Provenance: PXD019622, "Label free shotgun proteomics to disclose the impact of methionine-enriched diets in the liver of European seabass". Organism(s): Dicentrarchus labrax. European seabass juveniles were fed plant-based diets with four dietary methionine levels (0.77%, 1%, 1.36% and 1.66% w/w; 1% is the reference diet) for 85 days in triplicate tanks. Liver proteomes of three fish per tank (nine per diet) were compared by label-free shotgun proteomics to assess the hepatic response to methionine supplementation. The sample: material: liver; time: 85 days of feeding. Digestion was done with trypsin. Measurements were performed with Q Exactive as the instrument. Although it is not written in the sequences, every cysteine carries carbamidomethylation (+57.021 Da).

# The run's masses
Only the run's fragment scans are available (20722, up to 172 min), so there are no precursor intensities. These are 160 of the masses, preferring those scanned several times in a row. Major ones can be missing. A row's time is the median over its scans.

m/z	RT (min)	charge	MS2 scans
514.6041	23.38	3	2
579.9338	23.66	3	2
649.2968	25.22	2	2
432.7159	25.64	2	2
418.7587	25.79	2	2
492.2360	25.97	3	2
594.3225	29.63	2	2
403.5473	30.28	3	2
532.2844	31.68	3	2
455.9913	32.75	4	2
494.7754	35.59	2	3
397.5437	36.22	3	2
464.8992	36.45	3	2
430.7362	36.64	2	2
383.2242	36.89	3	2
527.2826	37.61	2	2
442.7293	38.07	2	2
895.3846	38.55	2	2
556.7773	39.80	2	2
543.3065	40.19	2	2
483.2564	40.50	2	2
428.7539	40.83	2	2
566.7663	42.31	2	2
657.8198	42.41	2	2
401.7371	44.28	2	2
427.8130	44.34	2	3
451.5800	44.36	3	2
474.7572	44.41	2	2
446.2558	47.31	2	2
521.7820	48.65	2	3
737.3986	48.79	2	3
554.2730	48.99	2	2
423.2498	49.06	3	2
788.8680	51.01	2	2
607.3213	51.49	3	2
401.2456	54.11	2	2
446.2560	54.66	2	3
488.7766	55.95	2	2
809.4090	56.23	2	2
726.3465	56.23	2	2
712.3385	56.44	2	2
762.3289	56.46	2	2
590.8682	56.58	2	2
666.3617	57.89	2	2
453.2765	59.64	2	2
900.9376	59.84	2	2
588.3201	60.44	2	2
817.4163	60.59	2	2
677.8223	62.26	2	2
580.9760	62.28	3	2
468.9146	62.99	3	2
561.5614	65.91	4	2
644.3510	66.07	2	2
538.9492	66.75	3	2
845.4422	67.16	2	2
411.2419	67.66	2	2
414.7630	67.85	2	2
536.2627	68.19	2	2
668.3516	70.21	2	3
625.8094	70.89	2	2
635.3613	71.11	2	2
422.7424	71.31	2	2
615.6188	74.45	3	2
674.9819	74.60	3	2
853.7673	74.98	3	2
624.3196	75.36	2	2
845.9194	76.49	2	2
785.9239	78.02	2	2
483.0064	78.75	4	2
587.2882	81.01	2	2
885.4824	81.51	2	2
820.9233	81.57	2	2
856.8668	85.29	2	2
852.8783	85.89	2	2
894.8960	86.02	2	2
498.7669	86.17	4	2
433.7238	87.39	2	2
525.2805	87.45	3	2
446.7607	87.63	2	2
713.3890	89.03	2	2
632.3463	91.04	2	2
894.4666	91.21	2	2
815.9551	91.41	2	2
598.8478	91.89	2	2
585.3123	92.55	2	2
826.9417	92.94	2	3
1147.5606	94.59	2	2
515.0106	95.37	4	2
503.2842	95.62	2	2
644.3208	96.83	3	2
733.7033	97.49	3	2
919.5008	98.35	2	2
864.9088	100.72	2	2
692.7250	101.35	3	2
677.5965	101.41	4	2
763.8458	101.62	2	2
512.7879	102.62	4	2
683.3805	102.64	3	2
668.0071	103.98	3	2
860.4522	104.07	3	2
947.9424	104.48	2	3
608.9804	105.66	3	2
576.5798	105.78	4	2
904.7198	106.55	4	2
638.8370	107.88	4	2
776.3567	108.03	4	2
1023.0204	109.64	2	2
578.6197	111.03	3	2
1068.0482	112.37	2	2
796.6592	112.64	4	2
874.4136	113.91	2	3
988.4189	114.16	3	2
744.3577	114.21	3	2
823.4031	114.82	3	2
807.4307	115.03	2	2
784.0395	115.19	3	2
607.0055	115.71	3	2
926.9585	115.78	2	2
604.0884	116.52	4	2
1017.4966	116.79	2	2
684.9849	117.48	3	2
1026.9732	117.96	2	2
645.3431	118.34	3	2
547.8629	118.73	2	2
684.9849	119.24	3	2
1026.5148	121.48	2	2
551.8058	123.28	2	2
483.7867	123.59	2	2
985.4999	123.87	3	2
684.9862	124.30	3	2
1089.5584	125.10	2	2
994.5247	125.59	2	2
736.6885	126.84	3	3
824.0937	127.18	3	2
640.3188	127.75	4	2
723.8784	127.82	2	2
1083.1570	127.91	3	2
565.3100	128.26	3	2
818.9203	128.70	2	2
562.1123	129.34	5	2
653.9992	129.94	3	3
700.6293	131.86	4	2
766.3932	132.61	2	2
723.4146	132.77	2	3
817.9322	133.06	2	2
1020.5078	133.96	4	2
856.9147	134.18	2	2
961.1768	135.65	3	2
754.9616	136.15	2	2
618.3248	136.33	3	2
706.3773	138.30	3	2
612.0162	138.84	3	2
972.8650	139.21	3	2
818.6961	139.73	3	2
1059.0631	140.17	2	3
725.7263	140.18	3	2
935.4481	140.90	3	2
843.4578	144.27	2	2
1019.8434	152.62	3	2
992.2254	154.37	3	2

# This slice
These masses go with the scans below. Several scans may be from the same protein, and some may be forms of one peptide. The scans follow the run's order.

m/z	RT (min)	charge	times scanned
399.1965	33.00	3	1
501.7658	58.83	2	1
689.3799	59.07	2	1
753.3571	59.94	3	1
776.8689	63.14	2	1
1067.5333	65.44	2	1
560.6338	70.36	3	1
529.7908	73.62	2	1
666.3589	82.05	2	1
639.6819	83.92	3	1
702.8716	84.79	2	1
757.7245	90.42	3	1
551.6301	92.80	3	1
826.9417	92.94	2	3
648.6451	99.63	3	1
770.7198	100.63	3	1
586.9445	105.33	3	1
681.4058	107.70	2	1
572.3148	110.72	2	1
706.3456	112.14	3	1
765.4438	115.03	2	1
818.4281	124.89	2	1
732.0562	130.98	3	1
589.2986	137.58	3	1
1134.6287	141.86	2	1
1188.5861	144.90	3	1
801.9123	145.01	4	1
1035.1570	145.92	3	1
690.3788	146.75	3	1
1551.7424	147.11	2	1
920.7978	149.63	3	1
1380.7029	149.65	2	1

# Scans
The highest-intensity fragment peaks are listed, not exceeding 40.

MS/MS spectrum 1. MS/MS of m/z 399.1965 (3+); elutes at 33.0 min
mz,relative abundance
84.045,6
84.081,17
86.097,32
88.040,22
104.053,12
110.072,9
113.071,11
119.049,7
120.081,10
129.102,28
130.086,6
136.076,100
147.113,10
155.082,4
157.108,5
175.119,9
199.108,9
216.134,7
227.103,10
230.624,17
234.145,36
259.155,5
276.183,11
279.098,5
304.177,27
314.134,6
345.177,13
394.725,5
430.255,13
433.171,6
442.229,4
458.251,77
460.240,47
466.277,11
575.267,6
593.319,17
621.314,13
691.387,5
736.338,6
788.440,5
Sequence: RFPGYDPESK
Probability correct: 0.99
Not ruled out: none
Source protein: Large ribosomal subunit protein uL18 (LOC127350220, A0A8C4EIU4)
Assignments:
- 147.11: y1
- 234.15: y2
- 460.24: y4
- 230.62: y4++
- 575.27: y5
- 304.18: b2
- 458.25: b4
- 621.31: b5
- 736.34: b6
- 129.10: y1-H2O
- 130.09: y1-NH3
- 216.13: y2-H2O
- 345.18: y3-H2O
- 442.23: y4-H2O
- 276.18: a2
- 430.26: a4
- 593.32: a5
- 155.08: internal-PG
- 199.11: internal-PE-CO
- 227.10: internal-PE
- 279.10: internal-YD
- 314.13: internal-PES
- 433.17: internal-PGYD
- 84.05: imm E-H2O
- 84.08: imm K-NH3
- 88.04: imm D
- 120.08: imm F
- 136.08: imm Y

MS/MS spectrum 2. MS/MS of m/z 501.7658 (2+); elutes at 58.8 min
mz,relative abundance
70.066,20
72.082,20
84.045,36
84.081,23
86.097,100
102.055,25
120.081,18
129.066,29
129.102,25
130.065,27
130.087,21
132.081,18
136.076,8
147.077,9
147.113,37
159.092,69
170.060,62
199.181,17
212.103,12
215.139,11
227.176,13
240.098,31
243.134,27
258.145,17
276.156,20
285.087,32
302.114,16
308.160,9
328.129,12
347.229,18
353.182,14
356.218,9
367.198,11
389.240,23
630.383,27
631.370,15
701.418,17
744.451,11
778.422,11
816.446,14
Sequence: WDAPSVTVK
Probability correct: 0.99
Not ruled out: none
Source protein: Fibronectin (fn1b, A0A8C4HY70)
Assignments:
- 147.11: y1
- 347.23: y3
- 630.38: y6
- 701.42: y7
- 816.45: y8
- 302.11: b2
- 129.10: y1-H2O
- 130.09: y1-NH3
- 215.14: y4-NH3++
- 70.07: imm P
- 72.08: imm V
- 84.08: imm K-NH3
- 159.09: imm W

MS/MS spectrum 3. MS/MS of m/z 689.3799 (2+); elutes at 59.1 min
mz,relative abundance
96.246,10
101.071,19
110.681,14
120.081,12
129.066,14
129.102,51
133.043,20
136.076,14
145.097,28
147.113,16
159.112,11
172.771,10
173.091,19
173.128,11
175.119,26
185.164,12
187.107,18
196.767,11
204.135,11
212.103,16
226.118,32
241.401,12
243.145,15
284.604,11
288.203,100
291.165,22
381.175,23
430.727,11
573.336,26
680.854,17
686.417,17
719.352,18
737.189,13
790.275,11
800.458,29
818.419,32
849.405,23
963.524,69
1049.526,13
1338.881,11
Sequence: TANKYNLGLDLR
Probability correct: 0.99
Not ruled out: none
Source protein: a variant or close relative of glutamate dehydrogenase [NAD(P)(+)] (glud1b, A0A8C4IDJ8)
Assignments:
- 175.12: y1
- 288.20: y2
- 573.34: y5
- 686.42: y6
- 800.46: y7
- 963.52: y8
- 173.09: b2
- 145.10: a2
- 680.85: prec-NH3++
- 243.15: internal-NK
- 136.08: imm Y

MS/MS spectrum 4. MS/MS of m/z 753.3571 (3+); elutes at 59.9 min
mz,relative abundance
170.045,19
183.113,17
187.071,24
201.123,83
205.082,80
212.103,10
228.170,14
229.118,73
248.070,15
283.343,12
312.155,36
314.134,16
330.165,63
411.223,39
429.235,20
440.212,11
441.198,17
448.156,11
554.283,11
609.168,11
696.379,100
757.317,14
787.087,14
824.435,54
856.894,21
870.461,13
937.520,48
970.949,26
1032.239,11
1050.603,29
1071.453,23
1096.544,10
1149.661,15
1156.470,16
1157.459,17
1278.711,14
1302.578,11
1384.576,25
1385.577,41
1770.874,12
Sequence: VETVKPDTPEKEEDDIDIDA
Probability correct: 0.90
Not ruled out: none
Source protein: Eukaryotic translation initiation factor 5 (eif5, A0A8C4DTQ0)
Assignments:
- 205.08: y2
- 229.12: b2
- 330.17: b3
- 429.24: b4
- 870.46: b8
- 1096.54: b10
- 856.89: b15++
- 970.95: b17++
- 187.07: y2-H2O
- 312.16: b3-H2O
- 411.22: b4-H2O
- 201.12: a2
- 228.17: internal-VK
- 314.13: internal-PDT

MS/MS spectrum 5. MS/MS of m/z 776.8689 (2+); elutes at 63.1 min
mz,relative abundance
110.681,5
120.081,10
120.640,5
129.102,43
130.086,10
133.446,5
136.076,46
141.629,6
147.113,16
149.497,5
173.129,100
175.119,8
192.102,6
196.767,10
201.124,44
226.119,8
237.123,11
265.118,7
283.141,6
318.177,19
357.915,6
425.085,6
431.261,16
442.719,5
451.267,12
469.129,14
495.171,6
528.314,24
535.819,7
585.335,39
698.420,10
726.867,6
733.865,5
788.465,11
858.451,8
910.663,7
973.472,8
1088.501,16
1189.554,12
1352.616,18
Sequence: TVYTDDCLGPGNLK
Probability correct: 0.99
Not ruled out: none
Source protein: Glucuronokinase with putative uridyl pyrophosphorylase (A0A8C4DY47)
Assignments:
- 147.11: y1
- 431.26: y4
- 528.31: y5
- 585.34: y6
- 698.42: y7
- 858.45: y8
- 973.47: y9
- 1088.50: y10
- 1189.55: y11
- 1352.62: y12
- 201.12: b2
- 129.10: y1-H2O
- 130.09: y1-NH3
- 173.13: a2
- 237.12: internal-YT-CO
- 265.12: internal-YT
- 495.17: internal-YTDD
- 136.08: imm Y

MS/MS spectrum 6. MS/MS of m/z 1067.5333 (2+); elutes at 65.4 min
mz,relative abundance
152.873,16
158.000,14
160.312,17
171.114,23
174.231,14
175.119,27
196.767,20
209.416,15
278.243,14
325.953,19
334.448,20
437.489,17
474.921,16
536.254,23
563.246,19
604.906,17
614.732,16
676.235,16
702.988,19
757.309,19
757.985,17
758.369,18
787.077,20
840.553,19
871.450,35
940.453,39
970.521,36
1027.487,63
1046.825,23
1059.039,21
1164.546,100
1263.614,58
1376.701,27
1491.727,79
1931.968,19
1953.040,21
Sequence: VAGASEKDIVHSGLAYTMER
Probability correct: 0.90
Not ruled out: none
Source protein: glutamate dehydrogenase [NAD(P)(+)] (glud1b, A0A8C4IDJ8)
Assignments:
- 175.12: y1
- 536.25: y4
- 940.45: y8
- 1027.49: y9
- 1164.55: y10
- 1263.61: y11
- 1376.70: y12
- 1491.73: y13
- 171.11: b2
- 758.37: b8
- 871.45: b9
- 970.52: b10

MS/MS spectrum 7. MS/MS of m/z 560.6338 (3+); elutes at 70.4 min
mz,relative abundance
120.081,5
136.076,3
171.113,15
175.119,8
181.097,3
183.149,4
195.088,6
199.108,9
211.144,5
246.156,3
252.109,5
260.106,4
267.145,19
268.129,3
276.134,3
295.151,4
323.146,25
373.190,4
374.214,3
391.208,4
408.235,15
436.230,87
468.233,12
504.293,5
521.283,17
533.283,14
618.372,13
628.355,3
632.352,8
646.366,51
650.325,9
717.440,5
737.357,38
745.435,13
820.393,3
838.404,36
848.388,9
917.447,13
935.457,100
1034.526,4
Sequence: HGGAIPIVPTSEFQAR
Probability correct: 0.99
Not ruled out: none
Source protein: a variant or close relative of glutamate dehydrogenase [NAD(P)(+)] (glud1b, A0A8C4IDJ8)
Assignments:
- 175.12: y1
- 246.16: y2
- 374.21: y3
- 521.28: y4
- 650.33: y5
- 737.36: y6
- 838.40: y7
- 935.46: y8
- 468.23: y8++
- 1034.53: y9
- 195.09: b2
- 252.11: b3
- 323.15: b4
- 436.23: b5
- 533.28: b6
- 267.15: b6++
- 646.37: b7
- 745.44: b8
- 820.39: y7-H2O
- 917.45: y8-H2O
- 628.36: b7-H2O
- 295.15: a4
- 408.24: a5
- 618.37: a7
- 717.44: a8
- 171.11: internal-PT-CO
- 181.10: internal-PT-H2O
- 183.15: internal-IP-CO
- 199.11: internal-PT
- 211.14: internal-IP
- 276.13: internal-FQ
- 120.08: imm F

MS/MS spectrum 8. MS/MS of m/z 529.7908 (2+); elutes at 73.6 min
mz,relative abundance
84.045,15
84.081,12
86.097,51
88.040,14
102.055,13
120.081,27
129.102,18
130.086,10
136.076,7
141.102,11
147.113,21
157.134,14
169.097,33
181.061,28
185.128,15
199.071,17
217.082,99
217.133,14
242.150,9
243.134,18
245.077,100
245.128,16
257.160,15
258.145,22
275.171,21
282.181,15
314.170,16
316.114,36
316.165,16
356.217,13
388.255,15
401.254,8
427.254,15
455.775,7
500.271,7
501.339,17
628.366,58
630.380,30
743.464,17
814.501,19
Sequence: DEALELIQK
Probability correct: 0.99
Not ruled out: none
Source protein: Peptidyl-prolyl cis-trans isomerase (pin1, A0A8C4HFF3)
Assignments:
- 147.11: y1
- 275.17: y2
- 388.26: y3
- 501.34: y4
- 630.38: y5
- 743.46: y6
- 814.50: y7
- 245.08: b2
- 316.11: b3
- 129.10: y1-H2O
- 130.09: y1-NH3
- 257.16: y2-H2O
- 258.15: y2-NH3
- 88.04: a1
- 217.08: a2
- 157.13: internal-AL-CO
- 185.13: internal-AL
- 242.15: internal-IQ
- 243.13: internal-LE
- 314.17: internal-EAL
- 356.22: internal-LEL
- 427.25: internal-ALEL
- 84.05: imm E-H2O
- 84.08: imm K-NH3
- 86.10: imm L/I
- 102.06: imm E

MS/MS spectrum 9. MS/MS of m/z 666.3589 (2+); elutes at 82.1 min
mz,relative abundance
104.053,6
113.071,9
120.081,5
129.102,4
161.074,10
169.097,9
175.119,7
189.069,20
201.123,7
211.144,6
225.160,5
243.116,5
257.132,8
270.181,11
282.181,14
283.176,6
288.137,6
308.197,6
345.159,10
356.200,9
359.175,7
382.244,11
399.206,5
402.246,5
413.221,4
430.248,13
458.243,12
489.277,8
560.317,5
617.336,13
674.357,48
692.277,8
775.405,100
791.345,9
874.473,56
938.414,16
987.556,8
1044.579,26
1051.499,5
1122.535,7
Sequence: GMVGLVTGGASGLGR
Probability correct: 0.99
Not ruled out: none
Source protein: 3-hydroxyacyl-CoA dehydrogenase type-2 (A0A8P4GI44)
Assignments:
- 175.12: y1
- 402.25: y4
- 489.28: y5
- 560.32: y6
- 617.34: y7
- 674.36: y8
- 775.41: y9
- 874.47: y10
- 987.56: y11
- 1044.58: y12
- 189.07: b2
- 288.14: b3
- 345.16: b4
- 458.24: b5
- 161.07: a2
- 430.25: a5
- 201.12: internal-VT
- 270.18: internal-VGL
- 104.05: imm M

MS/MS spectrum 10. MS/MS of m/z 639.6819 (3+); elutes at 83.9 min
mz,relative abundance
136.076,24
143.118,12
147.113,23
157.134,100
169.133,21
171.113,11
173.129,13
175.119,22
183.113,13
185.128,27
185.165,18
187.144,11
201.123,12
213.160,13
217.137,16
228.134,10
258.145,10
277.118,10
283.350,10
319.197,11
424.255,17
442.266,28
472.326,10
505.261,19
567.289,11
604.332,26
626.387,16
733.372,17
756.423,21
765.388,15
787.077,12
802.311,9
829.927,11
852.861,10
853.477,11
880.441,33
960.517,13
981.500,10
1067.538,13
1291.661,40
Sequence: AIAEKLPSVQFEVADATK
Probability correct: 0.90
Not ruled out: none
Source protein: phosphoethanolamine N-methyltransferase (pmt, A0A8C4F0C1)
Assignments:
- 147.11: y1
- 319.20: y3
- 505.26: y5
- 604.33: y6
- 733.37: y7
- 880.44: y8
- 1291.66: y12
- 185.13: b2
- 626.39: b6
- 157.13: a2
- 143.12: internal-VA-CO
- 171.11: internal-VA
- 228.13: internal-VQ
- 258.15: internal-EK
- 277.12: internal-FE
- 442.27: internal-IAEK

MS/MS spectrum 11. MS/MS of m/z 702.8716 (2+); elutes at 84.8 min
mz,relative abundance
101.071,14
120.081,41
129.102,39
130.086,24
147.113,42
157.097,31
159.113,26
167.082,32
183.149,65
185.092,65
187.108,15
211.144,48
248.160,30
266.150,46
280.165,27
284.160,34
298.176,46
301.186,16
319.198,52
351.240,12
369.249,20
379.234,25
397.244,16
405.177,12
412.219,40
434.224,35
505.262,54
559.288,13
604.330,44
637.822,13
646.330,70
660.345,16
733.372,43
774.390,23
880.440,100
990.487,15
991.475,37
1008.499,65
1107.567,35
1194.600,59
Against scan 10, the neutral mass is about 512.30 Da lighter. Shared peaks include scan 10's y1, y3, y5, y6, y7 and y8.
Sequence: LPSVQFEVADATK
Probability correct: 0.99
Not ruled out: none
Source protein: phosphoethanolamine N-methyltransferase (pmt, A0A8C4F0C1)
Assignments:
- 147.11: y1
- 248.16: y2
- 319.20: y3
- 434.22: y4
- 505.26: y5
- 604.33: y6
- 733.37: y7
- 880.44: y8
- 1008.50: y9
- 1107.57: y10
- 1194.60: y11
- 646.33: y12++
- 211.14: b2
- 298.18: b3
- 397.24: b4
- 129.10: y1-H2O
- 130.09: y1-NH3
- 301.19: y3-H2O
- 990.49: y9-H2O
- 991.48: y9-NH3
- 637.82: y12-NH3++
- 280.17: b3-H2O
- 379.23: b4-H2O
- 183.15: a2
- 369.25: a4
- 157.10: internal-PS-CO
- 159.11: internal-SV-CO
- 167.08: internal-PS-H2O
- 185.09: internal-PS
- 187.11: internal-SV
- 266.15: internal-PSV-H2O
- 284.16: internal-PSV
- 405.18: internal-QFE
- 412.22: internal-PSVQ
- 559.29: internal-PSVQF
- 101.07: imm Q
- 120.08: imm F

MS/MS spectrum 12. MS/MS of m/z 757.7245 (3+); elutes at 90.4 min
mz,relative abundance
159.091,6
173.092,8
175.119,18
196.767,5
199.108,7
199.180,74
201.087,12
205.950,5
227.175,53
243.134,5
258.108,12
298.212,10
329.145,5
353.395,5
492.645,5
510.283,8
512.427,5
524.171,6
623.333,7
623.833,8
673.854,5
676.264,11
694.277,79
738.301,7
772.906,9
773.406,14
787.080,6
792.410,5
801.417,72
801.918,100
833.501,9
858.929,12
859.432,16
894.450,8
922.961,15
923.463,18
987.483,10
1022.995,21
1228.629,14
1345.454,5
Sequence: IIAEGAN[+0.9840]GPTTPEADRIFLER
Probability correct: 0.98
Not ruled out: none
Source protein: a variant or close relative of glutamate dehydrogenase [NAD(P)(+)] (glud1b, A0A8C4IDJ8)
Assignments:
- 175.12: y1
- 833.50: y6
- 510.28: y8++
- 623.33: y10++
- 673.85: y11++
- 772.91: y13++
- 801.42: y14++
- 858.93: y15++
- 894.45: y16++
- 922.96: y17++
- 987.48: y18++
- 1023.00: y19++
- 227.18: b2
- 298.21: b3
- 1228.63: y10-NH3
- 792.41: y14-H2O++
- 199.18: a2
- 173.09: internal-AE-CO
- 199.11: internal-PT
- 201.09: internal-AE
- 243.13: internal-LE
- 258.11: internal-AEG
- 329.15: internal-AEGA
- 623.83: y10++ M+1
- 773.41: y13++ M+1
- 801.92: y14++ M+1
- 859.43: y15++ M+1
- 923.46: y17++ M+1

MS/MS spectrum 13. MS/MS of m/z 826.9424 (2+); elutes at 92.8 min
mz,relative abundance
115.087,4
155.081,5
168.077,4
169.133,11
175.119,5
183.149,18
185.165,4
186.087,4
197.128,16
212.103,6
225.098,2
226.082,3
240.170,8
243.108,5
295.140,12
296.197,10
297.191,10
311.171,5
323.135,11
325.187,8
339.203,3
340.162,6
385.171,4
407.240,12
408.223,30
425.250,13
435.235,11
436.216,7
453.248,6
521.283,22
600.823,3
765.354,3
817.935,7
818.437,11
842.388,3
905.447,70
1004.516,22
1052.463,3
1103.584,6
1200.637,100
Sequence: QGGPIPVVPTADFQAR
Probability correct: 0.99
Not ruled out: none
Source protein: glutamate dehydrogenase [NAD(P)(+)] (glud1b, A0A8C4IDJ8)
Assignments:
- 175.12: y1
- 521.28: y4
- 905.45: y8
- 1004.52: y9
- 1103.58: y10
- 1200.64: y11
- 600.82: y11++
- 186.09: b2
- 243.11: b3
- 340.16: b4
- 453.25: b5
- 168.08: b2-H2O
- 225.10: b3-H2O
- 226.08: b3-NH3
- 323.14: b4-NH3
- 435.24: b5-H2O
- 436.22: b5-NH3
- 425.25: a5
- 817.94: prec-H2O++
- 155.08: internal-GP
- 169.13: internal-PV-CO
- 197.13: internal-PV
- 212.10: internal-GGP
- 296.20: internal-PVV
- 325.19: internal-GGPI
- 385.17: internal-PTAD
- 818.44: prec-H2O++ M+1

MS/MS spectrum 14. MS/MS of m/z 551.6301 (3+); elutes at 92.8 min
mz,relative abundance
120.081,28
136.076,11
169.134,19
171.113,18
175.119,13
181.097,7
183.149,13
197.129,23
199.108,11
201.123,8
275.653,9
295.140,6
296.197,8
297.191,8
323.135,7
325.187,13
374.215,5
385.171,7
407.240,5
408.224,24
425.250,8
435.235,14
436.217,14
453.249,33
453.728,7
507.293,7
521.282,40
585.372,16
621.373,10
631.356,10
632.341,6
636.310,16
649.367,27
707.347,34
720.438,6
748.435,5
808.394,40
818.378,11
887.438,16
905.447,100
The same neutral mass as scan 13, at another charge and at about the same time. The peaks in common include scan 13's b5, y1, y4 and y8.
Sequence: QGGPIPVVPTADFQAR
Probability correct: 0.99
Not ruled out: none
Source protein: glutamate dehydrogenase [NAD(P)(+)] (glud1b, A0A8C4IDJ8)
Assignments:
- 175.12: y1
- 374.22: y3
- 521.28: y4
- 636.31: y5
- 707.35: y6
- 808.39: y7
- 905.45: y8
- 453.25: b5
- 649.37: b7
- 748.44: b8
- 887.44: y8-H2O
- 323.14: b4-NH3
- 435.24: b5-H2O
- 436.22: b5-NH3
- 631.36: b7-H2O
- 632.34: b7-NH3
- 425.25: a5
- 621.37: a7
- 720.44: a8
- 169.13: internal-PV-CO
- 171.11: internal-PT-CO
- 181.10: internal-PT-H2O
- 197.13: internal-PV
- 199.11: internal-PT
- 296.20: internal-PVV
- 325.19: internal-GGPI
- 385.17: internal-PTAD
- 120.08: imm F

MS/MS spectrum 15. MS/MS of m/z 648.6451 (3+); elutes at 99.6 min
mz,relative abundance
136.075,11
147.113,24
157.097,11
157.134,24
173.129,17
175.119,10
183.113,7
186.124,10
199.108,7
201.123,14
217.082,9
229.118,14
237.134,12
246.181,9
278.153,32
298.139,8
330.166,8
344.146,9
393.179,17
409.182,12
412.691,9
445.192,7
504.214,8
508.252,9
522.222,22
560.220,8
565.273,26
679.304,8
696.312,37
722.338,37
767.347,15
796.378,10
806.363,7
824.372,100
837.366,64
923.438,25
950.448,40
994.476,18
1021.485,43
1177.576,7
Sequence: VHGDVGMAGVAIDTVEDMK
Probability correct: 0.99
Not ruled out: none
Source protein: Methylmalonyl-CoA mutase, mitochondrial (mmut, A0A8C4I3N6)
Assignments:
- 147.11: y1
- 278.15: y2
- 393.18: y3
- 522.22: y4
- 722.34: y6
- 837.37: y7
- 950.45: y8
- 1021.49: y9
- 1177.58: y11
- 237.13: b2
- 409.18: b4
- 508.25: b5
- 565.27: b6
- 696.31: b7
- 767.35: b8
- 824.37: b9
- 412.69: b9++
- 923.44: b10
- 994.48: b11
- 504.21: y4-H2O
- 806.36: b9-H2O
- 796.38: a9
- 157.10: internal-VG
- 173.13: internal-TV-CO
- 183.11: internal-TV-H2O
- 201.12: internal-TV
- 217.08: internal-DT
- 229.12: internal-ID
- 330.17: internal-IDT
- 344.15: internal-VED
- 445.19: internal-DTVE

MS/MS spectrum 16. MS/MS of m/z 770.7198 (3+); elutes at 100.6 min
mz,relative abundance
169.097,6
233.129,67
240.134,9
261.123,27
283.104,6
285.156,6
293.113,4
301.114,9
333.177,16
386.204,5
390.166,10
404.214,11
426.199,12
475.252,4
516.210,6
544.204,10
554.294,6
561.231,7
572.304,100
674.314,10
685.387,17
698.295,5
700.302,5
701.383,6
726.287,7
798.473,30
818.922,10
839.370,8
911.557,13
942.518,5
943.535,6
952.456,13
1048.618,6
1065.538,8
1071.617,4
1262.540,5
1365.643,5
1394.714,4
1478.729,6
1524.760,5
Sequence: PYEGNILEADCHILIPAAGEK
Probability correct: 0.99
Not ruled out: none
Source protein: glutamate dehydrogenase [NAD(P)(+)] (glud1b, A0A8C4IDJ8)
Assignments:
- 333.18: y3
- 404.21: y4
- 475.25: y5
- 572.30: y6
- 685.39: y7
- 798.47: y8
- 911.56: y9
- 1048.62: y10
- 1394.71: y13
- 818.92: y15++
- 261.12: b2
- 390.17: b3
- 561.23: b5
- 674.31: b6
- 1262.54: b11
- 700.30: b12++
- 386.20: y4-H2O
- 554.29: y6-H2O
- 544.20: b5-NH3
- 233.13: a2
- 169.10: internal-PA
- 240.13: internal-PAA
- 283.10: internal-EGN-H2O
- 285.16: internal-GNI
- 293.11: internal-YE
- 301.11: internal-EGN
- 426.20: internal-PAAGE

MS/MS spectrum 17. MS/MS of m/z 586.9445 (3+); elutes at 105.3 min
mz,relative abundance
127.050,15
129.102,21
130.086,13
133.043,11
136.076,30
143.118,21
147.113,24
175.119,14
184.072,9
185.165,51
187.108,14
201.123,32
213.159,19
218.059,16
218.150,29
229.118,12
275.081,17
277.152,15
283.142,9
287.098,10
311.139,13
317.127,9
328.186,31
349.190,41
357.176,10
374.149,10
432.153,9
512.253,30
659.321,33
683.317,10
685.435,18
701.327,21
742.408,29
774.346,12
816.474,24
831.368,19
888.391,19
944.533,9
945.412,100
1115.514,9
Sequence: VLDVGCGIGGGDFYMAK
Probability correct: 0.99
Not ruled out: none
Source protein: phosphoethanolamine N-methyltransferase (pmt, A0A8C4F0C1)
Assignments:
- 147.11: y1
- 218.15: y2
- 349.19: y3
- 512.25: y4
- 659.32: y5
- 774.35: y6
- 831.37: y7
- 888.39: y8
- 945.41: y9
- 1115.51: y11
- 213.16: b2
- 328.19: b3
- 701.33: b7
- 129.10: y1-H2O
- 130.09: y1-NH3
- 201.12: y2-NH3
- 683.32: b7-H2O
- 185.17: a2
- 218.06: internal-GC
- 275.08: internal-GCG
- 283.14: internal-FY-CO
- 287.10: internal-GGGD
- 311.14: internal-FY
- 317.13: internal-VGC
- 374.15: internal-VGCG
- 432.15: internal-DVGC
- 133.04: imm C(cam)
- 136.08: imm Y
Further peaks fit a co-eluting peptide: DLQMVNIALR (2+, m/z 586.83): y1 175.12, b2 229.12, b3 357.18, y6 685.44, y7 816.47, y8 944.53

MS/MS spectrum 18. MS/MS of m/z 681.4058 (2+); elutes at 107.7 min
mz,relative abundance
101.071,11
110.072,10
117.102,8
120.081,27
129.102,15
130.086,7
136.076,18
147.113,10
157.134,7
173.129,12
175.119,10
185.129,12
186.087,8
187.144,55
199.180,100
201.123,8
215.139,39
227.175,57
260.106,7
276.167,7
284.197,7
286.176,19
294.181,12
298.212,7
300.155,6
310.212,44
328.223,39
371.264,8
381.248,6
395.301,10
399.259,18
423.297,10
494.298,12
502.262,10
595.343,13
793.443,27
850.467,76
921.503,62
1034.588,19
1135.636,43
Sequence: IITLAGPTTSIFK
Probability correct: 0.99
Not ruled out: none
Source protein: Poly(rC) binding protein 2 (pcbp2, A0A8C4F4J9)
Assignments:
- 147.11: y1
- 294.18: y2
- 494.30: y4
- 595.34: y5
- 793.44: y7
- 850.47: y8
- 921.50: y9
- 1034.59: y10
- 1135.64: y11
- 227.18: b2
- 328.22: b3
- 129.10: y1-H2O
- 130.09: y1-NH3
- 310.21: b3-H2O
- 423.30: b4-H2O
- 199.18: a2
- 157.13: internal-LA-CO
- 173.13: internal-SI-CO
- 185.13: internal-LA
- 187.14: internal-IT-CO
- 201.12: internal-SI
- 215.14: internal-IT
- 286.18: internal-TLA
- 300.16: internal-PTT
- 399.26: internal-ITLA
- 120.08: imm F

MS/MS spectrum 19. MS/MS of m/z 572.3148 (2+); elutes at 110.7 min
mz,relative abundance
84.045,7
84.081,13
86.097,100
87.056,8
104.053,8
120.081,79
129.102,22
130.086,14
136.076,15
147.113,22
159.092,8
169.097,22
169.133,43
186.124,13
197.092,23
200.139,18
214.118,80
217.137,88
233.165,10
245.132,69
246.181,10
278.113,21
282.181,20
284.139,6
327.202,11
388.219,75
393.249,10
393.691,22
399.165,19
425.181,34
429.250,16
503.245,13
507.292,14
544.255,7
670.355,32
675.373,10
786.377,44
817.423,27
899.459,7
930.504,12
Sequence: VNLFYNFVK
Probability correct: 0.99
Not ruled out: none
Source protein: Eukaryotic translation initiation factor 5 (eif5, A0A8C4DTQ0)
Assignments:
- 147.11: y1
- 246.18: y2
- 393.25: y3
- 507.29: y4
- 670.36: y5
- 817.42: y6
- 930.50: y7
- 214.12: b2
- 327.20: b3
- 129.10: y1-H2O
- 130.09: y1-NH3
- 197.09: b2-NH3
- 186.12: a2
- 278.11: internal-YN
- 425.18: internal-FYN
- 84.08: imm K-NH3
- 86.10: imm L/I
- 87.06: imm N
- 120.08: imm F
- 136.08: imm Y
Further peaks fit a co-eluting peptide: IMLPWDPSGK (2+, m/z 572.30): b2 245.13, y4 388.22, y5 503.25, y7 786.38, y8 899.46

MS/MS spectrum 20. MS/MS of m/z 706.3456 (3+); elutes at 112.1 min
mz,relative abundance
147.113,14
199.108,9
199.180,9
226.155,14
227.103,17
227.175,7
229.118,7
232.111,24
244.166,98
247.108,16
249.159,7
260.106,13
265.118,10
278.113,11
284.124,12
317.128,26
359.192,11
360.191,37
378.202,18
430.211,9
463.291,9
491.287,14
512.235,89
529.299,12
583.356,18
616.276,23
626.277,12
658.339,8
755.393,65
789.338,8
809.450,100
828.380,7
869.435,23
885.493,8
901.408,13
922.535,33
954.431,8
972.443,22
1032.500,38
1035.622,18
Sequence: CVGIGEIDGAIYNPEGIDPK
Probability correct: 0.99
Not ruled out: none
Source protein: glutamate dehydrogenase [NAD(P)(+)] (glud1b, A0A8C4IDJ8)
Assignments:
- 147.11: y1
- 244.17: y2
- 359.19: y3
- 529.30: y5
- 658.34: y6
- 755.39: y7
- 378.20: y7++
- 869.44: y8
- 1032.50: y9
- 260.11: b2
- 317.13: b3
- 430.21: b4
- 616.28: b6
- 901.41: b9
- 972.44: b10
- 226.16: y2-H2O
- 954.43: b10-H2O
- 232.11: a2
- 199.11: internal-PE-CO
- 227.10: internal-PE
- 229.12: internal-ID
- 278.11: internal-YN
- 284.12: internal-PEG
- 512.24: internal-PEGID

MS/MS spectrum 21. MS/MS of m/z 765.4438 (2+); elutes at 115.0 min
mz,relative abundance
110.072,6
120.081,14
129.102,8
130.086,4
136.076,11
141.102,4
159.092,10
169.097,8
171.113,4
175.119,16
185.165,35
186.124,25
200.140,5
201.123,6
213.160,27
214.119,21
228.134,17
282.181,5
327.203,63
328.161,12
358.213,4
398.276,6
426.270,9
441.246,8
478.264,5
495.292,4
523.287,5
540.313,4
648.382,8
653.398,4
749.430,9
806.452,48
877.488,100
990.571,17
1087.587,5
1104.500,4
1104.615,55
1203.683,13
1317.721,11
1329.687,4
Sequence: VINVNIAGTFNVIR
Probability correct: 0.99
Not ruled out: none
Source protein: 3-hydroxyacyl-CoA dehydrogenase type-2 (A0A8P4GI44)
Assignments:
- 175.12: y1
- 648.38: y5
- 749.43: y6
- 806.45: y7
- 877.49: y8
- 990.57: y9
- 1104.62: y10
- 1203.68: y11
- 1317.72: y12
- 213.16: b2
- 327.20: b3
- 426.27: b4
- 540.31: b5
- 653.40: b6
- 1087.59: y10-NH3
- 523.29: b5-NH3
- 185.17: a2
- 398.28: a4
- 186.12: internal-NV-CO
- 200.14: internal-IN-CO
- 214.12: internal-NV
- 228.13: internal-IN
- 328.16: internal-NVN
- 441.25: internal-INVN
- 120.08: imm F

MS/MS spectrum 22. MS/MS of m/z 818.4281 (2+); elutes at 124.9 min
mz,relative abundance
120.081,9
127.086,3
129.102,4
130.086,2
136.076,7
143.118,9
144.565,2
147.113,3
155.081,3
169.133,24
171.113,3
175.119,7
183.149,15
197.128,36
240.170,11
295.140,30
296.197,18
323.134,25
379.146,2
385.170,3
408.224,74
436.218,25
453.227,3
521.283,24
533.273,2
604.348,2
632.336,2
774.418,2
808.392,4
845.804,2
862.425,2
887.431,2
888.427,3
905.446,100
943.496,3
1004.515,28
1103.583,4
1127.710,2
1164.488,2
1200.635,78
Relative to scan 14, this peptide measures about 17.03 Da lighter. Recurring here: that scan's y1, y4, y7 and y8. Moved by the same mass: scan 14's b5 to 436.22, b7 to 632.34.
Sequence: [-17.0265]-QGGPIPVVPTADFQAR
Probability correct: 0.99
Not ruled out: none
Source protein: glutamate dehydrogenase [NAD(P)(+)] (glud1b, A0A8C4IDJ8)
Assignments:
- 175.12: y1
- 521.28: y4
- 808.39: y7
- 905.45: y8
- 453.23: y8++
- 1004.52: y9
- 1103.58: y10
- 1200.64: y11
- 323.13: b4
- 436.22: b5
- 533.27: b6
- 632.34: b7
- 887.43: y8-H2O
- 888.43: y8-NH3
- 295.14: a4
- 408.22: a5
- 604.35: a7
- 127.09: internal-GP-CO
- 155.08: internal-GP
- 169.13: internal-PV-CO
- 197.13: internal-PV
- 296.20: internal-PVV
- 385.17: internal-PTAD
- 120.08: imm F

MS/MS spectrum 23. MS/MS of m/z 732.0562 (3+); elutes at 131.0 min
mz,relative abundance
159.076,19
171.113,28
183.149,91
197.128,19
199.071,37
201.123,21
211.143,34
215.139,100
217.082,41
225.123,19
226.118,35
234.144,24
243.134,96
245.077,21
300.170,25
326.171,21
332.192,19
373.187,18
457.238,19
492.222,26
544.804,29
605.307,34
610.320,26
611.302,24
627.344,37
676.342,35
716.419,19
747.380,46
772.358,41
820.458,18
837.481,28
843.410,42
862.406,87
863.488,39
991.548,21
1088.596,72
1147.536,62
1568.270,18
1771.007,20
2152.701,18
Sequence: AVTQNLPLPLDGIDAALCNAK
Probability correct: 0.99
Not ruled out: none
Source protein: Hemopexin (hpxb, A0A8C4HWD1)
Assignments:
- 332.19: y3
- 492.22: y4
- 605.31: y5
- 676.34: y6
- 747.38: y7
- 862.41: y8
- 1147.54: y11
- 171.11: b2
- 627.34: b6
- 837.48: b8
- 201.12: y2-NH3
- 610.32: b6-NH3
- 820.46: b8-NH3
- 326.17: internal-PLD
- 457.24: internal-TQNL
- 611.30: internal-PLDGID

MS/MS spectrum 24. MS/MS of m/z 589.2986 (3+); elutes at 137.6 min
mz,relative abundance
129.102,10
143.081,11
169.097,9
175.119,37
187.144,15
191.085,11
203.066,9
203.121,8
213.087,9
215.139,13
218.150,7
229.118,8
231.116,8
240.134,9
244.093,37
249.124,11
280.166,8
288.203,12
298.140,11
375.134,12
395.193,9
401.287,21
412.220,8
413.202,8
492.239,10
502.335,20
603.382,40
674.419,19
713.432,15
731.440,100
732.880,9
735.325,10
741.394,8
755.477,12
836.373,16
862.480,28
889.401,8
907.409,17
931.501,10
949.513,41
Sequence: unknown

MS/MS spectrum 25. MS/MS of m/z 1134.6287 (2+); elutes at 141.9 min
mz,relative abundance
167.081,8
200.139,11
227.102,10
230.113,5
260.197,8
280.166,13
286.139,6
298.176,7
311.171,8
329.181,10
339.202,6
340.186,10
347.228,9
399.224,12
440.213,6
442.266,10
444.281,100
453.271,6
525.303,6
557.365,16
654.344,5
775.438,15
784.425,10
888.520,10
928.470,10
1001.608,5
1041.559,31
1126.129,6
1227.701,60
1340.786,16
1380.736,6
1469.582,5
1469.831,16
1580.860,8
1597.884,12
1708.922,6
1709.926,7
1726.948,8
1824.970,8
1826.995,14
Sequence: AKELTQQELPEILSMLPSLK
Probability correct: 0.99
Not ruled out: none
Source protein: phosphoethanolamine N-methyltransferase (pmt, A0A8C4F0C1)
Assignments:
- 260.20: y2
- 347.23: y3
- 444.28: y4
- 557.37: y5
- 775.44: y7
- 888.52: y8
- 1001.61: y9
- 1227.70: y11
- 1340.79: y12
- 1469.83: y13
- 1597.88: y14
- 1827.00: y16
- 200.14: b2
- 329.18: b3
- 442.27: b4
- 928.47: b8
- 1041.56: b9
- 1380.74: b12
- 1580.86: b14
- 1824.97: b16
- 1708.92: y15-NH3
- 311.17: b3-H2O
- 525.30: b5-H2O
- 654.34: b6-NH3
- 227.10: internal-PE
- 230.11: internal-TQ
- 280.17: internal-LPS-H2O
- 298.18: internal-LPS
- 340.19: internal-ELP
- 453.27: internal-LPEI
- 1709.93: y15-NH3 M+1

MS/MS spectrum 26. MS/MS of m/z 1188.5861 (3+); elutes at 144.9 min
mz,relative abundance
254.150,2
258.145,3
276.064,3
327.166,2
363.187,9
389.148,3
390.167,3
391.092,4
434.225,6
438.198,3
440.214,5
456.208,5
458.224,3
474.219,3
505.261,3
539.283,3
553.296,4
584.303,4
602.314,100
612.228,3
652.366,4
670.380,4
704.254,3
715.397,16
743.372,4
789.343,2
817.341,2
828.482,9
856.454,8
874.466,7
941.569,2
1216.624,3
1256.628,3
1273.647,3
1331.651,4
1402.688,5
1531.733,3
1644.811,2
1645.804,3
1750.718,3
Sequence: LAN[+0.9840]GTIVGFPNSTPYEGSILEADCDILIPAASEK
Probability correct: 0.80
Not ruled out: none
Source protein: a variant or close relative of glutamate dehydrogenase [NAD(P)(+)] (glud1b, A0A8C4IDJ8), if the peptide is right
Assignments:
- 363.19: y3
- 434.23: y4
- 505.26: y5
- 602.31: y6
- 715.40: y7
- 828.48: y8
- 941.57: y9
- 1216.62: y11
- 1331.65: y12
- 1402.69: y13
- 1531.73: y14
- 1644.81: y15
- 458.22: b5
- 670.38: b7
- 874.47: b9
- 1273.65: b13
- 258.15: y2-H2O
- 584.30: y6-H2O
- 440.21: b5-H2O
- 553.30: b6-H2O
- 652.37: b7-H2O
- 856.45: b9-H2O
- 276.06: internal-DC
- 327.17: internal-PAAS
- 389.15: internal-CDI
- 390.17: internal-PYE
- 391.09: internal-DCD
- 456.21: internal-PAASE
- 1645.80: y15 M+1

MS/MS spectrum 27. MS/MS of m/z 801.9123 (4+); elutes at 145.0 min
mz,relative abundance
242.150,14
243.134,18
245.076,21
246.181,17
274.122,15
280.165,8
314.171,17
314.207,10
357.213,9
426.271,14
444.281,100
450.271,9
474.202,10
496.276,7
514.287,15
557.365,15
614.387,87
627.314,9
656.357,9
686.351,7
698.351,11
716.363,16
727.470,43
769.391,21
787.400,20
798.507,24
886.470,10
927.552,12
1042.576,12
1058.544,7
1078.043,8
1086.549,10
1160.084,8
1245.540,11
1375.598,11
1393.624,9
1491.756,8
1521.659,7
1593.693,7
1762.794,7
Sequence: TVIEAMAAVFGGTQSLHTNSFDEALGLPTVK
Probability correct: 0.99
Not ruled out: none
Source protein: Methylmalonyl-CoA mutase, mitochondrial (mmut, A0A8C4I3N6)
Assignments:
- 246.18: y2
- 444.28: y4
- 557.37: y5
- 614.39: y6
- 727.47: y7
- 798.51: y8
- 927.55: y9
- 1042.58: y10
- 1491.76: y14
- 1086.55: y21++
- 1160.08: y22++
- 314.21: b3
- 514.29: b5
- 716.36: b7
- 787.40: b8
- 886.47: b9
- 426.27: y4-H2O
- 1078.04: y21-NH3++
- 496.28: b5-H2O
- 627.31: b6-H2O
- 698.35: b7-H2O
- 769.39: b8-H2O
- 242.15: internal-AAV
- 243.13: internal-IE
- 245.08: internal-DE
- 274.12: internal-AMA
- 314.17: internal-IEA

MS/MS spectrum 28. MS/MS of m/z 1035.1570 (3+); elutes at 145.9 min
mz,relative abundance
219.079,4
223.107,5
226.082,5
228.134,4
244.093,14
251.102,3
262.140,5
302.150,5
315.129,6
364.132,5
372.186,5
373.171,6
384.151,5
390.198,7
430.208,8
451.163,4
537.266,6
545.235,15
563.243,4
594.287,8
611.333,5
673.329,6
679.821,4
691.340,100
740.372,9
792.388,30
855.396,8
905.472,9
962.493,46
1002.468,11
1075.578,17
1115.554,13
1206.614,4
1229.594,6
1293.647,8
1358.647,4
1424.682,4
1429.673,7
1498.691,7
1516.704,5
Sequence: GVFHGIEN[+0.9840]FINEASYMSMLGLTPGFQDK
Probability correct: 0.99
Not ruled out: none
Source protein: glutamate dehydrogenase [NAD(P)(+)] (glud1b, A0A8C4IDJ8)
Assignments:
- 262.14: y2
- 390.20: y3
- 537.27: y4
- 594.29: y5
- 691.34: y6
- 792.39: y7
- 905.47: y8
- 962.49: y9
- 1075.58: y10
- 1206.61: y11
- 1293.65: y12
- 1424.68: y13
- 611.33: b6
- 740.37: b7
- 855.40: b8
- 1002.47: b9
- 1115.55: b10
- 1229.59: b11
- 1358.65: b12
- 679.82: b12++
- 1429.67: b13
- 1516.70: b14
- 372.19: y3-H2O
- 373.17: y3-NH3
- 673.33: y6-H2O
- 1498.69: b14-H2O
- 219.08: internal-MS
- 223.11: internal-SY-CO
- 226.08: internal-NE-H2O
- 228.13: internal-IN
- 244.09: internal-NE
- 251.10: internal-SY
- 302.15: internal-PGF
- 315.13: internal-NEA
- 430.21: internal-PGFQ
- 545.24: internal-PGFQD

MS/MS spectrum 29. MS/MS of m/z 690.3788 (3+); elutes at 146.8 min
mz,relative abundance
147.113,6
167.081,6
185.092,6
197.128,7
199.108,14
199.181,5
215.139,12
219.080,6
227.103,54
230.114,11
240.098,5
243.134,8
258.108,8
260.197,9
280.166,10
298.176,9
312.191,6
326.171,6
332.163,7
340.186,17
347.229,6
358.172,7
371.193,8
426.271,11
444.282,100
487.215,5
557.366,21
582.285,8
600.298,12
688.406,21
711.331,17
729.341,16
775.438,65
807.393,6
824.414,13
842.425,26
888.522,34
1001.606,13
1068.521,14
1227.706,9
Relative to scan 25, this peptide measures about 199.13 Da lighter. The peaks in common include that scan's y2, y3, y4, y5, y7, y8, y9 and y11. Shifted by that mass: scan 25's b4 to 243.13 (b2 here), b8 to 729.34 (b6 here), b9 to 842.43 (b7 here).
Sequence: ELTQQELPEILSMLPSLK
Probability correct: 0.99
Not ruled out: none
Source protein: phosphoethanolamine N-methyltransferase (pmt, A0A8C4F0C1)
Assignments:
- 147.11: y1
- 260.20: y2
- 347.23: y3
- 444.28: y4
- 557.37: y5
- 688.41: y6
- 775.44: y7
- 888.52: y8
- 1001.61: y9
- 1227.71: y11
- 243.13: b2
- 600.30: b5
- 729.34: b6
- 842.43: b7
- 1068.52: b9
- 426.27: y4-H2O
- 326.17: b3-H2O
- 582.29: b5-H2O
- 711.33: b6-H2O
- 824.41: b7-H2O
- 215.14: a2
- 167.08: internal-PS-H2O
- 185.09: internal-PS
- 199.11: internal-PE-CO
- 219.08: internal-SM
- 227.10: internal-PE
- 230.11: internal-TQ
- 240.10: internal-QE-H2O
- 258.11: internal-QE
- 280.17: internal-LPS-H2O
- 298.18: internal-LPS
- 332.16: internal-LSM
- 340.19: internal-ELP
- 358.17: internal-TQQ
- 371.19: internal-QEL
- 487.22: internal-TQQE

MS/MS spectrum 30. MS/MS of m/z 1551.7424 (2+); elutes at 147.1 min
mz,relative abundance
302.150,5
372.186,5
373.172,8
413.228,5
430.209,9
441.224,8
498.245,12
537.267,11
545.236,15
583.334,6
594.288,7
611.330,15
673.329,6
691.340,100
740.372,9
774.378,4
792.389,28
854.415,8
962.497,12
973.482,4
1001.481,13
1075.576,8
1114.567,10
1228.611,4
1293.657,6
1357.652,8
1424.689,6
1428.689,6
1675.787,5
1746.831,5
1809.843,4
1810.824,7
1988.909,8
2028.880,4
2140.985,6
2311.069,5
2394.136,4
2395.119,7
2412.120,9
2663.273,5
Relative to scan 28, this peptide measures about 0.98 Da lighter. The peaks in common include that scan's y4, y5, y6, y7, y9, y10, y12 and y13. Moved by the same mass: scan 28's b8 to 854.42, b9 to 1001.48, b10 to 1114.57, b11 to 1228.61, b12 to 1357.65.
Sequence: GVFHGIENFINEASYMSMLGLTPGFQDK
Probability correct: 0.99
Not ruled out: none
Source protein: glutamate dehydrogenase [NAD(P)(+)] (glud1b, A0A8C4IDJ8)
Assignments:
- 537.27: y4
- 594.29: y5
- 691.34: y6
- 792.39: y7
- 962.50: y9
- 1075.58: y10
- 1293.66: y12
- 1424.69: y13
- 1988.91: y18
- 441.22: b4
- 498.25: b5
- 611.33: b6
- 740.37: b7
- 854.42: b8
- 1001.48: b9
- 1114.57: b10
- 1228.61: b11
- 1357.65: b12
- 1428.69: b13
- 2140.99: b19
- 2311.07: b21
- 2412.12: b22
- 372.19: y3-H2O
- 373.17: y3-NH3
- 673.33: y6-H2O
- 774.38: y7-H2O
- 2394.14: b22-H2O
- 2395.12: b22-NH3
- 413.23: a4
- 583.33: a6
- 973.48: a9
- 302.15: internal-PGF
- 430.21: internal-PGFQ
- 545.24: internal-PGFQD

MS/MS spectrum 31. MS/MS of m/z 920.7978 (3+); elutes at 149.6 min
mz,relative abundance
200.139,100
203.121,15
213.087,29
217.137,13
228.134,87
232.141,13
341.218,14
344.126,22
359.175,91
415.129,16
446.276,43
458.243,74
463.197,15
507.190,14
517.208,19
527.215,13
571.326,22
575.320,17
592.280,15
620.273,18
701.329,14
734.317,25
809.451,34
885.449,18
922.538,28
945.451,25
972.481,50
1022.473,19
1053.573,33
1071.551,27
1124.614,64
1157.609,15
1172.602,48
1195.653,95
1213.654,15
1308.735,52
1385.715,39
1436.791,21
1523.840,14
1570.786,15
Sequence: NIMVIPDMYLNAGGVTVSYFEWLK
Probability correct: 0.99
Not ruled out: none
Source protein: a variant or close relative of glutamate dehydrogenase [NAD(P)(+)] (glud1b, A0A8C4IDJ8)
Assignments:
- 446.28: y3
- 575.32: y4
- 885.45: y6
- 972.48: y7
- 1071.55: y8
- 1172.60: y9
- 1385.72: y12
- 1570.79: y14
- 228.13: b2
- 359.18: b3
- 458.24: b4
- 571.33: b5
- 200.14: a2
- 213.09: internal-PD
- 344.13: internal-PDM
- 463.20: internal-FEW
- 507.19: internal-PDMY
- 527.22: internal-SYFE
- 620.27: internal-PDMYL
- 734.32: internal-PDMYLN

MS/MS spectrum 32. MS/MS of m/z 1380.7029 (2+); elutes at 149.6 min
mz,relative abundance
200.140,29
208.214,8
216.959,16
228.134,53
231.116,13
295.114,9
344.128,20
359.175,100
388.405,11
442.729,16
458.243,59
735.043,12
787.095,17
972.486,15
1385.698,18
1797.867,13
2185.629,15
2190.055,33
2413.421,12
Same neutral mass as scan 31, at another charge and at about the same time. The peaks in common include that scan's b2, b3, b4, y7 and y12.
Sequence: NIMVIPDMYLNAGGVTVSYFEWLK
Probability correct: 0.90
Not ruled out: none
Source protein: a variant or close relative of glutamate dehydrogenase [NAD(P)(+)] (glud1b, A0A8C4IDJ8)
Assignments:
- 972.49: y7
- 1385.70: y12
- 2190.06: y19
- 228.13: b2
- 359.18: b3
- 458.24: b4
- 200.14: a2
- 231.12: internal-MV
- 344.13: internal-PDM

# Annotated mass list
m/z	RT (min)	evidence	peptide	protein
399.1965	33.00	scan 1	RFPGYDPESK	Large ribosomal subunit protein uL18 (A0A8C4EIU4)
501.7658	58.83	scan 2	WDAPSVTVK	fn1b
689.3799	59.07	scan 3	TANKYNLGLDLR	a variant or close relative of glud1b
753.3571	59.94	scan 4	VETVKPDTPEKEEDDIDIDA	eif5
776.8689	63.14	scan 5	TVYTDDCLGPGNLK	Glucuronokinase with putative uridyl pyrophosphorylase (A0A8C4DY47)
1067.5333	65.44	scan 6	VAGASEKDIVHSGLAYTMER	glud1b
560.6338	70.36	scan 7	HGGAIPIVPTSEFQAR	a variant or close relative of glud1b
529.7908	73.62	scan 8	DEALELIQK	pin1
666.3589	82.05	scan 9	GMVGLVTGGASGLGR	3-hydroxyacyl-CoA dehydrogenase type-2 (A0A8P4GI44)
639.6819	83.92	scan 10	AIAEKLPSVQFEVADATK	pmt
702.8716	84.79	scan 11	LPSVQFEVADATK	pmt
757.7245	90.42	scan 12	IIAEGAN[+0.9840]GPTTPEADRIFLER	a variant or close relative of glud1b
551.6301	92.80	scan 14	QGGPIPVVPTADFQAR	glud1b
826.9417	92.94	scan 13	QGGPIPVVPTADFQAR	glud1b
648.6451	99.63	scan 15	VHGDVGMAGVAIDTVEDMK	mmut
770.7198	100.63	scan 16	PYEGNILEADCHILIPAAGEK	glud1b
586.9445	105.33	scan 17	VLDVGCGIGGGDFYMAK	pmt
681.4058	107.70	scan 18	IITLAGPTTSIFK	pcbp2
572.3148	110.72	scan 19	VNLFYNFVK	eif5
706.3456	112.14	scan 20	CVGIGEIDGAIYNPEGIDPK	glud1b
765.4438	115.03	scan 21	VINVNIAGTFNVIR	3-hydroxyacyl-CoA dehydrogenase type-2 (A0A8P4GI44)
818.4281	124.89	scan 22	[-17.0265]-QGGPIPVVPTADFQAR	glud1b
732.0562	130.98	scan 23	AVTQNLPLPLDGIDAALCNAK	hpxb
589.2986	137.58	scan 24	unassigned	-
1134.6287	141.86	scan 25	AKELTQQELPEILSMLPSLK	pmt
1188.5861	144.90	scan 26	LAN[+0.9840]GTIVGFPNSTPYEGSILEADCDILIPAASEK (uncertain)	a variant or close relative of glud1b, if the peptide is right
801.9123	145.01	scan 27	TVIEAMAAVFGGTQSLHTNSFDEALGLPTVK	mmut
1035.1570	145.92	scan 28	GVFHGIEN[+0.9840]FINEASYMSMLGLTPGFQDK	glud1b
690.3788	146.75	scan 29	ELTQQELPEILSMLPSLK	pmt
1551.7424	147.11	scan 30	GVFHGIENFINEASYMSMLGLTPGFQDK	glud1b
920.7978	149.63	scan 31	NIMVIPDMYLNAGGVTVSYFEWLK	a variant or close relative of glud1b
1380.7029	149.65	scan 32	NIMVIPDMYLNAGGVTVSYFEWLK	a variant or close relative of glud1b

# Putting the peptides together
- Scans 3, 6, 7, 12, 13, 14, 16, 20, 22, 28, 30, 31 and 32: 9 peptides of glutamate dehydrogenase [NAD(P)(+)] (glud1b, A0A8C4IDJ8) or of its close relatives. Scan 26 may belong here too.
- Scans 4 and 19: 2 peptides of Eukaryotic translation initiation factor 5 (eif5, A0A8C4DTQ0). These scans cover residues 236-244 and 416-435 of its 436 residues.
- Scans 9 and 21: 2 peptides of 3-hydroxyacyl-CoA dehydrogenase type-2 (A0A8P4GI44). These scans cover residues 28-42 and 135-148 of its 279 residues.
- Scans 10, 11, 17, 25 and 29: 5 peptides of phosphoethanolamine N-methyltransferase (pmt, A0A8C4F0C1). These scans cover residues 34-53, 290-306 and 329-346 of its 496 residues.
- Scans 15 and 27: 2 peptides of Methylmalonyl-CoA mutase, mitochondrial (mmut, A0A8C4I3N6). These scans cover residues 157-175 and 374-404 of its 754 residues.